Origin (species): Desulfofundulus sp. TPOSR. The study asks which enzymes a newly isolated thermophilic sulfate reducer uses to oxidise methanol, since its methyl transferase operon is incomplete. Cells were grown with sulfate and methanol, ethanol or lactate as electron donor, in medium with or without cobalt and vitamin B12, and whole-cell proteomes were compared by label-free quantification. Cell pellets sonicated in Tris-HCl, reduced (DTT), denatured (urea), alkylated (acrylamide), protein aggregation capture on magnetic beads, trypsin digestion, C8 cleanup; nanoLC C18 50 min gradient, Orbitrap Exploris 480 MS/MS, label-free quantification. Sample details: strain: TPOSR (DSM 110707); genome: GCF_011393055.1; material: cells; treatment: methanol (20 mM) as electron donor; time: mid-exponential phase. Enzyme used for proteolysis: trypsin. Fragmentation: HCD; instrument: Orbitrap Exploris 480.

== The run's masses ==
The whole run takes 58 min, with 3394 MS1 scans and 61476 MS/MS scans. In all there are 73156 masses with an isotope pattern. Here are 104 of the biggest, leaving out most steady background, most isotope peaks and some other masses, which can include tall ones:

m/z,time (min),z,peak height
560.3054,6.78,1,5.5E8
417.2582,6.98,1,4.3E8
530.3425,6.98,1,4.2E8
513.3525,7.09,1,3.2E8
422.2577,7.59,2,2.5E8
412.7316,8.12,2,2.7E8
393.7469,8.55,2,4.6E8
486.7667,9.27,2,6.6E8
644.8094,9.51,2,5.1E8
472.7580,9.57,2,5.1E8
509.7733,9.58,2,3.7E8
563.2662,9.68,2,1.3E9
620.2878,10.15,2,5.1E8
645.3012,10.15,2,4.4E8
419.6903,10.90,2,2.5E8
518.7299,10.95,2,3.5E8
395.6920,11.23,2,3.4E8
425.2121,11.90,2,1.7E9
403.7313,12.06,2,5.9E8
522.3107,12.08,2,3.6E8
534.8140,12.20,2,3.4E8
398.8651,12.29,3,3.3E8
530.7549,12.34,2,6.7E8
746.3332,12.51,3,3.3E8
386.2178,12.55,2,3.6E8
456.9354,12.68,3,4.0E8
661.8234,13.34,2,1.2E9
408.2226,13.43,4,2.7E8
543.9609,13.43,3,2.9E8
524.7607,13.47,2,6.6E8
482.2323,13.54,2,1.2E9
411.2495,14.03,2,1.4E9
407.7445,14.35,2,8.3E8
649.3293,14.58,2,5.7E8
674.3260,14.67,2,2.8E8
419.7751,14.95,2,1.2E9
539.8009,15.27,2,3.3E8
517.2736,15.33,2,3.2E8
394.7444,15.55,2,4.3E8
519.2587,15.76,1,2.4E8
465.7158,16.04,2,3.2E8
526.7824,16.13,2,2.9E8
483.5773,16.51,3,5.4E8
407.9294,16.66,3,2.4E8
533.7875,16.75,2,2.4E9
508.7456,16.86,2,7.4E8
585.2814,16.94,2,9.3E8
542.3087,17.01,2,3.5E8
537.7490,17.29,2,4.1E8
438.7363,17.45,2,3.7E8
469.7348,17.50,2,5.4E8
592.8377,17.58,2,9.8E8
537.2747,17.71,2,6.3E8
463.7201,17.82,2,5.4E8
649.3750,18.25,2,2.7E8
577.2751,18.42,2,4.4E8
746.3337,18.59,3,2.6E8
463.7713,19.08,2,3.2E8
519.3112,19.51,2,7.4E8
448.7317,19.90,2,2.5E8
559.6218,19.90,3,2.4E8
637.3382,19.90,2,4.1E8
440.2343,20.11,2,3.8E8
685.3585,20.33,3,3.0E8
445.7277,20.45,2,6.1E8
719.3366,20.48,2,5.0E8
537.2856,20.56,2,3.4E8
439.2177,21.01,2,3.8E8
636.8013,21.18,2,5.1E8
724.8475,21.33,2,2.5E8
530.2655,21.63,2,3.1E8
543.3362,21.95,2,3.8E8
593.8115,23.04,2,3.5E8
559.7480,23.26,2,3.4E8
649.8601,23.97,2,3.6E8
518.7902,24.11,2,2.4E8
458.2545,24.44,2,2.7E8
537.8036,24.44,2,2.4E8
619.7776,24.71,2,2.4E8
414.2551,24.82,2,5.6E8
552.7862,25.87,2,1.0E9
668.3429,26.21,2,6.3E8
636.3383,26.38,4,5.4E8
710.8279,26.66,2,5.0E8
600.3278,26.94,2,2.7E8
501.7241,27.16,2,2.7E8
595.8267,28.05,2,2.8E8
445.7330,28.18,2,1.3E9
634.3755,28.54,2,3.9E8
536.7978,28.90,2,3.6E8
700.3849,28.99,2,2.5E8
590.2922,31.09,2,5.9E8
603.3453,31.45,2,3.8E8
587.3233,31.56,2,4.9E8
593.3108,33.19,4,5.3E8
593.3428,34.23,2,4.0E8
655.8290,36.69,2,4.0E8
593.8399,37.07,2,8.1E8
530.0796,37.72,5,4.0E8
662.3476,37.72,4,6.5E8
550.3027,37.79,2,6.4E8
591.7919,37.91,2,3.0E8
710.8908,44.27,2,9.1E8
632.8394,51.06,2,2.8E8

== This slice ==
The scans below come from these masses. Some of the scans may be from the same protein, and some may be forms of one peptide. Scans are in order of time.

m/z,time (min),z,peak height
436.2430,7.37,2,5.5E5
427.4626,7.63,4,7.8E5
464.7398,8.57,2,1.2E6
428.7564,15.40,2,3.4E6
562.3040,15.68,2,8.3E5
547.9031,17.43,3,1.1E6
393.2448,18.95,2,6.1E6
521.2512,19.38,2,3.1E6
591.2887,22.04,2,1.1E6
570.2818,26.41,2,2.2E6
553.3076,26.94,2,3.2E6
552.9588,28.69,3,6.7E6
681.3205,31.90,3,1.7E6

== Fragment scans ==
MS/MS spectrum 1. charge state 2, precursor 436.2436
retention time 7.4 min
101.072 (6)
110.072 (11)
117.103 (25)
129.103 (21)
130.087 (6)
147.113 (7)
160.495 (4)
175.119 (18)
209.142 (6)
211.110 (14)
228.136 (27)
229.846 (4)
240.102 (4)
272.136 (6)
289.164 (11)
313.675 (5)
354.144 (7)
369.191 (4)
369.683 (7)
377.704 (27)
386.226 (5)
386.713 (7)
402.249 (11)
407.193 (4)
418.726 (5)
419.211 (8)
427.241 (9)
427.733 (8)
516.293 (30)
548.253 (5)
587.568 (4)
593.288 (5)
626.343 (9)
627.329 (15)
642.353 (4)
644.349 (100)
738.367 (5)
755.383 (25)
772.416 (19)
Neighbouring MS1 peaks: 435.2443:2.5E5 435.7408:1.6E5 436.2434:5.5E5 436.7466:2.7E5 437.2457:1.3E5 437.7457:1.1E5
Assignments: 175.12 -> y1 +R, 289.16 -> y2 +N, 402.25 -> y3 +L, 516.29 -> y4 +N, 644.35 -> y5 +Q, 772.42 -> y6 +Q, 386.71 -> y6^2+, 228.14 -> b2 +VQ, 272.14 -> y2-17, 627.33 -> y5-17, 755.38 -> y6-17, 211.11 -> b2-17, 427.24 -> parent-18^2+, 427.73 -> parent-17^2+, 101.07 -> immonium Q
Shortlist:
* VQQNLNR (confidence 99%)
Protein: DNA replication protein DnaD (SAMN02745219_00959, A0A1M6DLF2, Desulfofundulus thermosubterraneus)

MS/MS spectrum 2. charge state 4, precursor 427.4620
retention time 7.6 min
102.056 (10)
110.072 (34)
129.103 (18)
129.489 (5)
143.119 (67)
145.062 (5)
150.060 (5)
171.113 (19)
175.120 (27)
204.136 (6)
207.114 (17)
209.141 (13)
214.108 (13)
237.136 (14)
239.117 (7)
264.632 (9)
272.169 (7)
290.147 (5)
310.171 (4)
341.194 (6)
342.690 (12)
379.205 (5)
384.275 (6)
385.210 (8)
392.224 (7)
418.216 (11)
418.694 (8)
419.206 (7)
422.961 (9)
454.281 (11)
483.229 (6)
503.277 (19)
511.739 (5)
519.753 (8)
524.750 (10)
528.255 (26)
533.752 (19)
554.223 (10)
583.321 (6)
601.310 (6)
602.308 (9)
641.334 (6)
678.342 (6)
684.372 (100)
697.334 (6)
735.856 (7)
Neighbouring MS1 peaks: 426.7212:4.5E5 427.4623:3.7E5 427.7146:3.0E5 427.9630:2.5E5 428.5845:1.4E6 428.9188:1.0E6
Assignments: 175.12 -> y1 +R, 290.15 -> y2 +D, 214.11 -> y3^2+ +H, 528.26 -> y4 +T, 264.63 -> y4^2+, 385.21 -> y10^3+, 678.34 -> y12^2+ +SD, 735.86 -> y13^2+ +D, 237.14 -> b2 +HV, 554.22 -> b5 +DSD, 483.23 -> b9^2+, 533.75 -> b10^2+ +T, 524.75 -> b10-18^2+, 209.14 -> a2, 422.96 -> parent-18^4+, 110.07 -> immonium H
Shortlist:
* HVDSDGRPTTITHDR (confidence 99%)
Protein: Glutamine synthetase (SAMN02745219_02635, A0A1M6JKN4, Desulfofundulus thermosubterraneus)

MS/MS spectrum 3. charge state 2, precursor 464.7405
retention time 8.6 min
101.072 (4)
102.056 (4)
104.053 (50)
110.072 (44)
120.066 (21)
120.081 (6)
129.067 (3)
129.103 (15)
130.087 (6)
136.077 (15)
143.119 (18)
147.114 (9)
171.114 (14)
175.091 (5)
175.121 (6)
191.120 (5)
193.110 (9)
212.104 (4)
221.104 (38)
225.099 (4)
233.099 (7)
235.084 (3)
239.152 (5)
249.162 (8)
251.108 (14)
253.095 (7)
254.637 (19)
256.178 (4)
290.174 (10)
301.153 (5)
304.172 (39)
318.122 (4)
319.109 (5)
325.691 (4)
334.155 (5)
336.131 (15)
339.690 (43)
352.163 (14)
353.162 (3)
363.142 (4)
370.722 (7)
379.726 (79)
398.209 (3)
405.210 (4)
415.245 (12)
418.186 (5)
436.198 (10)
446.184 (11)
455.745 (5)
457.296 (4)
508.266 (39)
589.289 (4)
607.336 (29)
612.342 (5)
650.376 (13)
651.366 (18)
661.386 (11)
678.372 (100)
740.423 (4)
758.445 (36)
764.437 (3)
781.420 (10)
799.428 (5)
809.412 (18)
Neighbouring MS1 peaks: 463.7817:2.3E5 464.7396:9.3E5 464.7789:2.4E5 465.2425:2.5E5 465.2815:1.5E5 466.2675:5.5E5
Assignments: 120.07 -> y1 +T, 251.11 -> y2 +M, 256.18 -> b2 +VR, 508.27 -> b4 +HD, 254.64 -> b4^2+, 607.34 -> b5 +V, 304.17 -> b5^2+, 678.37 -> b6 +A, 339.69 -> b6^2+, 809.41 -> b7 +M, 405.21 -> b7^2+, 102.06 -> y1-18, 233.10 -> y2-18, 239.15 -> b2-17, 650.38 -> a6, 781.42 -> a7, 143.12 -> int(VA-28), 171.11 -> int(VA), 225.10 -> int(HD-28), 253.10 -> int(HD), 352.16 -> int(HDV), 104.05 -> immonium M, 110.07 -> immonium H
Shortlist:
* VRHDVAMT (confidence 95%)
Protein: Lon protease (lon, A0A1M6FKV4, Desulfofundulus thermosubterraneus)

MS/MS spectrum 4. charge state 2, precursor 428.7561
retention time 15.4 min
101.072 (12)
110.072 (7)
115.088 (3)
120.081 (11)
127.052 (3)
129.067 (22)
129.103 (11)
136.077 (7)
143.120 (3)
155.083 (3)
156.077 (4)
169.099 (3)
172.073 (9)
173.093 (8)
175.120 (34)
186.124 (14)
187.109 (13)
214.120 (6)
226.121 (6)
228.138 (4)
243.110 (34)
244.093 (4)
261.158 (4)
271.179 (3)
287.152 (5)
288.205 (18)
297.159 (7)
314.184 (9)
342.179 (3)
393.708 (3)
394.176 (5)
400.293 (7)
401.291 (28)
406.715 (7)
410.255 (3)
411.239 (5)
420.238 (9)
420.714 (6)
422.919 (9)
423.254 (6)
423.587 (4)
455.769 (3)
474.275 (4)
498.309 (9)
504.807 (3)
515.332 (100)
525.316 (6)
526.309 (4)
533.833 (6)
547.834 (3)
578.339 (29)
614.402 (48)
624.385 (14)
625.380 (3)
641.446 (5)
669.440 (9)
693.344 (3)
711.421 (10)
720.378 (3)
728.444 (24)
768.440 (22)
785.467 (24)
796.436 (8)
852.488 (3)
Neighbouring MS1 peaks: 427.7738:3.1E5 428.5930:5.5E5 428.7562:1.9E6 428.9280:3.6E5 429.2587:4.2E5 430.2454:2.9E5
Assignments: 175.12 -> y1 +R, 288.21 -> y2 +I, 401.29 -> y3 +L, 515.33 -> y4 +N, 614.40 -> y5 +V, 728.44 -> y6 +N, 785.47 -> y7 +G, 129.07 -> b2 +AG, 243.11 -> b3 +N, 342.18 -> b4 +V, 271.18 -> y2-17, 498.31 -> y4-17, 711.42 -> y6-17, 768.44 -> y7-17, 101.07 -> a2, 314.18 -> a4, 172.07 -> int(GN), 186.12 -> int(NV-28), 214.12 -> int(NV), 228.14 -> int(NL)
Shortlist:
* AGNVNLIR (confidence 99%)
Protein: Pyruvoyl-dependent arginine decarboxylase AaxB (SAMN02745219_00031, A0A1M6A6R4, Desulfofundulus thermosubterraneus)

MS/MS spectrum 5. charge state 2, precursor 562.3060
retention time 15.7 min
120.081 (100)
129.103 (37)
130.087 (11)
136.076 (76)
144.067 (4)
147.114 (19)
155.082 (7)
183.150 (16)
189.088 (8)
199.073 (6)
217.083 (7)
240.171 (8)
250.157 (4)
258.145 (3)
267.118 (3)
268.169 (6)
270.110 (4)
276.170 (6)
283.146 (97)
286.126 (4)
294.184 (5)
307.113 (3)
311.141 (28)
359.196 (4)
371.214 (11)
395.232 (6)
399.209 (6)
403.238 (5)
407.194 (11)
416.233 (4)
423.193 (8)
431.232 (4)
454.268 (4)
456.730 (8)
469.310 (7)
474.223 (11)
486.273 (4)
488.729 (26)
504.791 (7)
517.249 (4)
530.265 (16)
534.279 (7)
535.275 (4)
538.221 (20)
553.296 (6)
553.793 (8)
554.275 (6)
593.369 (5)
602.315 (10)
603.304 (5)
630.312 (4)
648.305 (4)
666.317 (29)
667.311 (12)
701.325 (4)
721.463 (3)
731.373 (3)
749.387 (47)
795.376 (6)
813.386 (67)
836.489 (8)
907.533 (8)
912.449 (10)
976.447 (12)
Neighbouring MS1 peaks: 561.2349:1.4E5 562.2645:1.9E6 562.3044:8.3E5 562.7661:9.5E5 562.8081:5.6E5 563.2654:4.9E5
Assignments: 147.11 -> y1 +K, 294.18 -> y2 +F, 395.23 -> y3 +T, 593.37 -> y5 +VV, 721.46 -> y6 +K, 836.49 -> y7 +D, 907.53 -> y8 +A, 454.27 -> y8^2+, 504.79 -> y9^2+ +T, 217.08 -> b2 +DT, 630.31 -> b6, 129.10 -> y1-18, 130.09 -> y1-17, 276.17 -> y2-18, 199.07 -> b2-18, 270.11 -> b3-18, 189.09 -> a2, 602.32 -> a6, 553.30 -> parent-18^2+, 553.79 -> parent-17^2+, 120.08 -> immonium F
Shortlist:
* DTADKVVTFK (confidence 99%)
Protein: Glutamine synthetase (SAMN02745219_02635, A0A1M6JKN4, Desulfofundulus thermosubterraneus)

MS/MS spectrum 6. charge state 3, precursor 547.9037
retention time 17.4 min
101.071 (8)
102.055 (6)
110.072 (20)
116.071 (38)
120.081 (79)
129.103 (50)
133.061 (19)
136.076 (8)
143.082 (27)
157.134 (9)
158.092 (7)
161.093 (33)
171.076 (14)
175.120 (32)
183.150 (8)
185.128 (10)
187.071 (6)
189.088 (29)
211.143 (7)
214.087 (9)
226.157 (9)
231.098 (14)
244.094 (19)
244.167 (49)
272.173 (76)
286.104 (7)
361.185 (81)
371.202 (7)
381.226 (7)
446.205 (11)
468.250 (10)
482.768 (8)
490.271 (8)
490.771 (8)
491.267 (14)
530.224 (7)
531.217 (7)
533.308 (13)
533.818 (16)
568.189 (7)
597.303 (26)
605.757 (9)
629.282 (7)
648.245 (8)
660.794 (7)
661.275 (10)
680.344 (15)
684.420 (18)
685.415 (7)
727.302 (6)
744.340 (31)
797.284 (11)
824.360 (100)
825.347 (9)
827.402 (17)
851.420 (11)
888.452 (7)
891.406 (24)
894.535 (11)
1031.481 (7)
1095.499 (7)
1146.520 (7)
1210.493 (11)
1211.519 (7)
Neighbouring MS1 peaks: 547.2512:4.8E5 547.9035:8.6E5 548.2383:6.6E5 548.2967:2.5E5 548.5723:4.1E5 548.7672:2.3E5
Assignments: 244.17 -> y2 +PK, 381.23 -> y3 +H, 468.25 -> y4 +S, 597.30 -> y5 +E, 744.34 -> y6 +M(+15.99), 891.41 -> y7 +F, 446.21 -> y7^2+, 1095.50 -> y9 +GF, 605.76 -> y10^2+ +D, 727.30 -> y12^2+ +DQ, 189.09 -> b2 +ST, 129.10 -> y1-18, 226.16 -> y2-18, 680.34 -> y6-64, 827.40 -> y7-64, 1146.52 -> y10-64, 660.79 -> y11-18^2+, 661.28 -> y11-17^2+, 171.08 -> b2-18, 286.10 -> b3-18, 161.09 -> a2, 101.07 -> immonium Q, 102.06 -> immonium E, 110.07 -> immonium H, 120.08 -> immonium F
Shortlist:
* STDQDGFFM(+15.99)ESHPK (confidence 99%)
Protein: Heterodisulfide reductase subunit A (SAMN02745219_00919, A0A1M6DHM5, Desulfofundulus thermosubterraneus)

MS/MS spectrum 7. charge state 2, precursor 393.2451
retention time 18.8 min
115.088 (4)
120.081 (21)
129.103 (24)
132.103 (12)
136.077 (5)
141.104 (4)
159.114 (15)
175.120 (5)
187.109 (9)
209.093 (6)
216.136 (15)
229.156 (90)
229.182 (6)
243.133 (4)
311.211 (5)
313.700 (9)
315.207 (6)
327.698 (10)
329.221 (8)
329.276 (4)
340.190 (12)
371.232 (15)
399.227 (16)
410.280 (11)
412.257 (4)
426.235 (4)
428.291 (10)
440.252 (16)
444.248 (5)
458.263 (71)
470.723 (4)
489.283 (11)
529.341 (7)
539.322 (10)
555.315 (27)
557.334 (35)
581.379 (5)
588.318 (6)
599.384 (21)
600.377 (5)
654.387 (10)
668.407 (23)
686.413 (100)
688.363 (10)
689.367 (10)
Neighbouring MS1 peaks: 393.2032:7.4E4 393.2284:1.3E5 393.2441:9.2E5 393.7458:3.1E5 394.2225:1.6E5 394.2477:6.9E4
Assignments: 132.10 -> y1 +L, 229.16 -> y2 +P, 599.38 -> y5 +KLE, 686.41 -> y6 +S, 187.11 -> b2 +VS, 315.21 -> b3 +K, 428.29 -> b4 +L, 557.33 -> b5 +E, 654.39 -> b6 +P, 327.70 -> b6^2+, 340.19 -> y3-18, 668.41 -> y6-18, 410.28 -> b4-18, 539.32 -> b5-18, 159.11 -> a2, 529.34 -> a5, 216.14 -> int(SK), 243.13 -> int(LE), 311.21 -> int(SKL-18), 329.22 -> int(SKL), 371.23 -> int(KLE), 458.26 -> int(SKLE)
Shortlist:
* VSKLEPL (confidence 99%)
Protein: a variant or close relative of Heterodisulfide reductase subunit A (SAMN02745219_00919, A0A1M6DHM5, Desulfofundulus thermosubterraneus)

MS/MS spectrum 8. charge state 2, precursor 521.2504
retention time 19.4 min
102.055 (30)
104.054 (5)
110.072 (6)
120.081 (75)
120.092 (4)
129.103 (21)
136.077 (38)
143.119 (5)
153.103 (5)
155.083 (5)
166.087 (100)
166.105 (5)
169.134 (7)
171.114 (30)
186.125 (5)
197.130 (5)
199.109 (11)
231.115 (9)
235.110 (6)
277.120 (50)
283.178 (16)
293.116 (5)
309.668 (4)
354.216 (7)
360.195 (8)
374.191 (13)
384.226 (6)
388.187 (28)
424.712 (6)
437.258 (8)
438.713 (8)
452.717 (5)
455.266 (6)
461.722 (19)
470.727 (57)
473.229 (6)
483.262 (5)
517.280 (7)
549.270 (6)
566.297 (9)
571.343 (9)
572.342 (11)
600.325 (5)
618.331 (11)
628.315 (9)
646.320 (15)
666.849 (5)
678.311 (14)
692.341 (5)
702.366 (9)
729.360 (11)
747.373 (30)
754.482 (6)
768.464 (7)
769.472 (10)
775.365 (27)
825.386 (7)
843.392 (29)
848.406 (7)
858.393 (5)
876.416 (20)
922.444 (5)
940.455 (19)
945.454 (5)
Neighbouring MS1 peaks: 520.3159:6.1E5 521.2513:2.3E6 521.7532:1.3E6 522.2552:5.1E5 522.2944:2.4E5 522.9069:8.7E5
Assignments: 166.09 -> y1 +F, 843.39 -> y7, 940.46 -> y8 +P, 470.73 -> y8^2+, 199.11 -> b2 +TP, 384.23 -> b4 +GK, 455.27 -> b5 +A, 618.33 -> b6 +Y, 309.67 -> b6^2+, 747.37 -> b7 +E, 374.19 -> b7^2+, 876.42 -> b8 +E, 438.71 -> b8^2+, 277.12 -> y2-18, 825.39 -> y7-18, 922.44 -> y8-18, 461.72 -> y8-18^2+, 437.26 -> b5-18, 600.33 -> b6-18, 729.36 -> b7-18, 858.39 -> b8-18, 171.11 -> a2, 155.08 -> int(PG), 186.13 -> int(GK), 235.11 -> int(AY), 283.18 -> int(PGK), 293.12 -> int(YE), 354.22 -> int(PGKA), 517.28 -> int(PGKAY), 646.32 -> int(PGKAYE), 102.06 -> immonium E, 120.08 -> immonium F, 136.08 -> immonium Y
Shortlist:
* TPGKAYEEF (confidence 99%)
Protein: Heterodisulfide reductase subunit A (SAMN02745219_00919, A0A1M6DHM5, Desulfofundulus thermosubterraneus)

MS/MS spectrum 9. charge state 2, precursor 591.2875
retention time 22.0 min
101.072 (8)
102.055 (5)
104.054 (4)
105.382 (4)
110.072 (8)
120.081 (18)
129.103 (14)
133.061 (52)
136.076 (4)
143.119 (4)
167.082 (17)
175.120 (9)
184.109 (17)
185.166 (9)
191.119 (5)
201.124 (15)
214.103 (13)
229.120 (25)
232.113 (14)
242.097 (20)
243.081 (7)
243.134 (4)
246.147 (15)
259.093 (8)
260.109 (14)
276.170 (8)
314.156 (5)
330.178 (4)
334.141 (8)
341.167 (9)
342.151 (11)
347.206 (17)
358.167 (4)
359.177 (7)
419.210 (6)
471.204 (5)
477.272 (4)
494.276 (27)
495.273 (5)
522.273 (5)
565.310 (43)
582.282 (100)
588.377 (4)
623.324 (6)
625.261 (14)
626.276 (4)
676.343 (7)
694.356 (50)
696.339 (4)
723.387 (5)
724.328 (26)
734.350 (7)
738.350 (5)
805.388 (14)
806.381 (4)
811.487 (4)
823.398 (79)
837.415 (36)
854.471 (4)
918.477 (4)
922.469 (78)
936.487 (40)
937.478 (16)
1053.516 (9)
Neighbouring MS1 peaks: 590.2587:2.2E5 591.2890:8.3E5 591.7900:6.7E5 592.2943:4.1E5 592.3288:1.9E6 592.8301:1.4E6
Assignments: 175.12 -> y1 +R, 276.17 -> y2 +T, 347.21 -> y3 +A, 494.28 -> y4 +F, 565.31 -> y5 +A, 694.36 -> y6 +E, 823.40 -> y7 +E, 922.47 -> y8 +V, 1053.52 -> y9 +M, 260.11 -> b2 +QM, 359.18 -> b3 +V, 330.18 -> y3-17, 676.34 -> y6-18, 805.39 -> y7-18, 806.38 -> y7-17, 242.10 -> b2-18, 243.08 -> b2-17, 341.17 -> b3-18, 342.15 -> b3-17, 101.07 -> a1, 232.11 -> a2, 582.28 -> parent-18^2+, 201.12 -> int(VE-28), 229.12 -> int(VE), 259.09 -> int(EE), 102.06 -> immonium E, 104.05 -> immonium M, 120.08 -> immonium F
Shortlist:
* QMVEEAFATR (confidence 99%)
Protein: Pyruvoyl-dependent arginine decarboxylase AaxB (SAMN02745219_00031, A0A1M6A6R4, Desulfofundulus thermosubterraneus)

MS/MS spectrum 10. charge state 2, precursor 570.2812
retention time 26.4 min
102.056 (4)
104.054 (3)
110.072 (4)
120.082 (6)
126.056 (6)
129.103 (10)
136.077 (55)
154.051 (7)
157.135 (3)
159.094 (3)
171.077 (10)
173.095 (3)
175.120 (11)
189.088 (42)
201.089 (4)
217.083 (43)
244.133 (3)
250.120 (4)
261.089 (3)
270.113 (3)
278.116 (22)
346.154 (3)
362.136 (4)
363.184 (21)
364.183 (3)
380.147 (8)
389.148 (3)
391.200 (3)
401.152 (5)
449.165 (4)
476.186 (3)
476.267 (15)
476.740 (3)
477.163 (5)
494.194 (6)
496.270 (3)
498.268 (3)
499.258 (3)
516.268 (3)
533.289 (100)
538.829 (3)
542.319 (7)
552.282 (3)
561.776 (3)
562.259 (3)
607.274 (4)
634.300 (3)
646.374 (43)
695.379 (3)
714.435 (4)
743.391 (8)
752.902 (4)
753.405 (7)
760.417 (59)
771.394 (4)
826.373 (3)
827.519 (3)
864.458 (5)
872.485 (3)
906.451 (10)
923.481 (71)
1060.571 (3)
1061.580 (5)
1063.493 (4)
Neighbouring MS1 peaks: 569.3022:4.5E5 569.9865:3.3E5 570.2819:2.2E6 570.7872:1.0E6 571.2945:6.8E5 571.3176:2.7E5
Assignments: 175.12 -> y1 +R, 363.18 -> y3 +GM, 476.27 -> y4 +L, 533.29 -> y5 +G, 646.37 -> y6 +L, 760.42 -> y7 +N, 923.48 -> y8 +Y, 217.08 -> b2 +SE, 380.15 -> b3 +Y, 494.19 -> b4 +N, 607.27 -> b5 +L, 346.15 -> y3-17, 516.27 -> y5-17, 743.39 -> y7-17, 906.45 -> y8-17, 362.14 -> b3-18, 477.16 -> b4-17, 189.09 -> a2, 250.12 -> int(YN-28), 278.12 -> int(YN), 391.20 -> int(YNL), 102.06 -> immonium E, 104.05 -> immonium M, 136.08 -> immonium Y
Shortlist:
* SEYNLGLGMR (confidence 99%)
Protein: Heterodisulfide reductase subunit A (SAMN02745219_00919, A0A1M6DHM5, Desulfofundulus thermosubterraneus)

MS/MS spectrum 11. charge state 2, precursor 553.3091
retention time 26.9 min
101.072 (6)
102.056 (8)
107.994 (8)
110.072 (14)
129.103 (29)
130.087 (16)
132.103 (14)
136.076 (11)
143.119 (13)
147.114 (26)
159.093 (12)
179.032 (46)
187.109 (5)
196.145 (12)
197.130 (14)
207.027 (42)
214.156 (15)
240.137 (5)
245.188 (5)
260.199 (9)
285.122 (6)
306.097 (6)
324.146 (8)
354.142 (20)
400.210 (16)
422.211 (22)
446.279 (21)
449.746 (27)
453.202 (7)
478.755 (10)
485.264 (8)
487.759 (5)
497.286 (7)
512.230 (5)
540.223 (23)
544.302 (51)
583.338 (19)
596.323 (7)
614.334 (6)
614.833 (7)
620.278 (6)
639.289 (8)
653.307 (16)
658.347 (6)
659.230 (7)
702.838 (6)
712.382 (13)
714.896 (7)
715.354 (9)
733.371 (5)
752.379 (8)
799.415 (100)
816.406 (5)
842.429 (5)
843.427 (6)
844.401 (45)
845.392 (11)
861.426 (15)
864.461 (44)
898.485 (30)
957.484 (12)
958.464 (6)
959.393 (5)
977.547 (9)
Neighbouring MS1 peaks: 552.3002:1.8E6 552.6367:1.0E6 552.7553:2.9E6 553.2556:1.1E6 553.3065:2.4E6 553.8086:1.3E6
Assignments: 132.10 -> y1 +L, 245.19 -> y2 +I, 864.46 -> y7, 977.55 -> y8 +L, 861.43 -> b7, 487.76 -> b8^2+ +I, 715.35 -> b6-17, 844.40 -> b7-17, 422.21 -> b7-18^2+, 957.48 -> b8-17, 478.76 -> b8-18^2+, 101.07 -> a1, 214.16 -> a2, 544.30 -> parent-18^2+, 102.06 -> immonium E, 136.08 -> immonium Y
Shortlist:
* QLGNRYEIL (confidence 95%)
Protein: non-specific serine/threonine protein kinase (pknB, A0A6N7IVQ8, Desulfofundulus thermobenzoicus)

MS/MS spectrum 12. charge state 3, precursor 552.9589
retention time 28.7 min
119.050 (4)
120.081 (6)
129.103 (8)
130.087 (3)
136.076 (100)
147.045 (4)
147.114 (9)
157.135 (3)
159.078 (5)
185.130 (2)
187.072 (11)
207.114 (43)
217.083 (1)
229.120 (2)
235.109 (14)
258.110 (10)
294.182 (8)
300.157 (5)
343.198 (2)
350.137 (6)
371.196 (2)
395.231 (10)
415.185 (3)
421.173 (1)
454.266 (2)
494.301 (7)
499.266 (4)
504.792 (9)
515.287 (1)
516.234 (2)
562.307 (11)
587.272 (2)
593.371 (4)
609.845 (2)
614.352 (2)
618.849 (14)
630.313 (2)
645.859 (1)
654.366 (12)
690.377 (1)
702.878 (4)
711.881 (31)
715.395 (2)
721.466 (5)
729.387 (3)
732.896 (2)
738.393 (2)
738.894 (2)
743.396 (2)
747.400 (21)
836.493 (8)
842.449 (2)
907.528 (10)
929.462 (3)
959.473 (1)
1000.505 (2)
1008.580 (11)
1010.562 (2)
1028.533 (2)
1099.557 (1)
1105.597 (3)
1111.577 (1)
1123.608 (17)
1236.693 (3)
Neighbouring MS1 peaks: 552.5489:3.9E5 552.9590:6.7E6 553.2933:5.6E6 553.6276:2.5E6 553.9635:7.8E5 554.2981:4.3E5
Against scan 5, the neutral mass is about 533.26 Da heavier. The peaks in common include scan 5's y2, y3, y5, y6, y7, y8, y8^2+ and y9^2+.
Assignments: 147.11 -> y1 +K, 294.18 -> y2 +F, 395.23 -> y3 +T, 494.30 -> y4 +V, 593.37 -> y5 +V, 721.47 -> y6 +K, 836.49 -> y7 +D, 907.53 -> y8 +A, 454.27 -> y8^2+, 1008.58 -> y9 +T, 504.79 -> y9^2+, 1123.61 -> y10 +D, 562.31 -> y10^2+, 1236.69 -> y11 +L, 618.85 -> y11^2+, 654.37 -> y12^2+ +A, 711.88 -> y13^2+ +D, 747.40 -> y14^2+ +A, 235.11 -> b2 +YA, 350.14 -> b3 +D, 421.17 -> b4 +A, 129.10 -> y1-18, 130.09 -> y1-17, 1105.60 -> y10-18, 609.85 -> y11-18^2+, 645.86 -> y12-17^2+, 702.88 -> y13-18^2+, 738.39 -> y14-18^2+, 738.89 -> y14-17^2+, 207.11 -> a2, 157.14 -> int(AL-28), 159.08 -> int(AD-28), 185.13 -> int(AL), 187.07 -> int(AD), 217.08 -> int(DT), 229.12 -> int(LD), 258.11 -> int(ADA), 300.16 -> int(DAL), 343.20 -> int(DKV), 371.20 -> int(ADAL), 415.19 -> int(DALD), 120.08 -> immonium F, 136.08 -> immonium Y
Shortlist:
* YADALDTADKVVTFK (confidence 99%)
Protein: Glutamine synthetase (SAMN02745219_02635, A0A1M6JKN4, Desulfofundulus thermosubterraneus)

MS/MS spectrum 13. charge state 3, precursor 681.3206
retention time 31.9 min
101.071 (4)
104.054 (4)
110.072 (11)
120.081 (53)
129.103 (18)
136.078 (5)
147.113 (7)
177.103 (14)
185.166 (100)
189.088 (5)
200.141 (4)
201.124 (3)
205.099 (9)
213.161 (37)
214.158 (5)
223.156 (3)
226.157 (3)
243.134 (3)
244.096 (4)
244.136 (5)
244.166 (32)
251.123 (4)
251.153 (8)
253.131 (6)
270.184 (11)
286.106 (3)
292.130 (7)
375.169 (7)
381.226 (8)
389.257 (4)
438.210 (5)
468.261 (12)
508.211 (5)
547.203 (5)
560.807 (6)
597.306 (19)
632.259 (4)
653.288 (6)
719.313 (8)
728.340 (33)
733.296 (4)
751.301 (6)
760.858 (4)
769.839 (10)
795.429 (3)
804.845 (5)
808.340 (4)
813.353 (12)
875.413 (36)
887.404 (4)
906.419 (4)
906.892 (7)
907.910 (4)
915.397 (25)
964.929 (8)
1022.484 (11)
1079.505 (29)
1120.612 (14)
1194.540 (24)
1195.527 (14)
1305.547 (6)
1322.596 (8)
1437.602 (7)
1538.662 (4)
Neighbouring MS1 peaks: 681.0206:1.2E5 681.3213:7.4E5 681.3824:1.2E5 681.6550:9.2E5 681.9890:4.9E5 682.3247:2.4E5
Relative to scan 6, this peptide measures about 400.25 Da heavier. Shared peaks include scan 6's y2, y3, y4 and y5.
Assignments: 147.11 -> y1 +K, 244.17 -> y2 +P, 381.23 -> y3 +H, 468.26 -> y4 +S, 597.31 -> y5 +E, 728.34 -> y6 +M, 875.41 -> y7 +F, 438.21 -> y7^2+, 1022.48 -> y8 +F, 1079.51 -> y9 +G, 1194.54 -> y10 +D, 1322.60 -> y11 +Q, 1437.60 -> y12 +D, 719.31 -> y12^2+, 1538.66 -> y13 +T, 769.84 -> y13^2+, 813.35 -> y14^2+ +S, 915.40 -> y16^2+ +GF, 964.93 -> y17^2+ +V, 213.16 -> b2 +IV, 270.18 -> b3 +G, 129.10 -> y1-18, 226.16 -> y2-18, 1305.55 -> y11-17, 653.29 -> y11-17^2+, 804.85 -> y14-17^2+, 906.89 -> y16-17^2+, 185.17 -> a2, 177.10 -> int(GF-28), 189.09 -> int(ST), 205.10 -> int(GF), 244.10 -> int(DQ), 292.13 -> int(GFS), 101.07 -> immonium Q, 104.05 -> immonium M, 110.07 -> immonium H, 120.08 -> immonium F
Shortlist:
* IVGFSTDQDGFFMESHPK (confidence 99%)
Protein: Heterodisulfide reductase subunit A (SAMN02745219_00919, A0A1M6DHM5, Desulfofundulus thermosubterraneus)

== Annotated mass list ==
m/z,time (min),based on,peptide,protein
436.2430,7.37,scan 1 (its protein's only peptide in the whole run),VQQNLNR,DNA replication protein DnaD (A0A1M6DLF2) (rests on one peptide)
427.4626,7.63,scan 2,HVDSDGRPTTITHDR,Glutamine synthetase (A0A1M6JKN4)
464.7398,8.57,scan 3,VRHDVAMT,lon
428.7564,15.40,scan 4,AGNVNLIR,Pyruvoyl-dependent arginine decarboxylase AaxB (A0A1M6A6R4)
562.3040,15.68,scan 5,DTADKVVTFK,Glutamine synthetase (A0A1M6JKN4)
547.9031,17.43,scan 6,STDQDGFFM(+15.99)ESHPK,Heterodisulfide reductase subunit A (A0A1M6DHM5)
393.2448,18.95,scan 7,VSKLEPL,a variant or close relative of Heterodisulfide reductase subunit A (A0A1M6DHM5)
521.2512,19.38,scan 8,TPGKAYEEF,Heterodisulfide reductase subunit A (A0A1M6DHM5)
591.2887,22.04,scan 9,QMVEEAFATR,Pyruvoyl-dependent arginine decarboxylase AaxB (A0A1M6A6R4)
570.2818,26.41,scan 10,SEYNLGLGMR,Heterodisulfide reductase subunit A (A0A1M6DHM5)
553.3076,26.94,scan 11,QLGNRYEIL,pknB
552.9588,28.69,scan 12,YADALDTADKVVTFK,Glutamine synthetase (A0A1M6JKN4)
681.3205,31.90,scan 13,IVGFSTDQDGFFMESHPK,Heterodisulfide reductase subunit A (A0A1M6DHM5)

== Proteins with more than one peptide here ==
- Scans 2, 5 and 12: 3 peptides of Glutamine synthetase (SAMN02745219_02635, A0A1M6JKN4, Desulfofundulus thermosubterraneus). These scans cover residues 138-152 and 200-214 of its 443 residues.
- Scans 4 and 9: 2 peptides of Pyruvoyl-dependent arginine decarboxylase AaxB (SAMN02745219_00031, A0A1M6A6R4, Desulfofundulus thermosubterraneus). These scans cover residues 33-40 and 113-122 of its 152 residues.
- Scans 6, 7, 8, 10 and 13: 5 peptides of Heterodisulfide reductase subunit A (SAMN02745219_00919, A0A1M6DHM5, Desulfofundulus thermosubterraneus) or of its close relatives.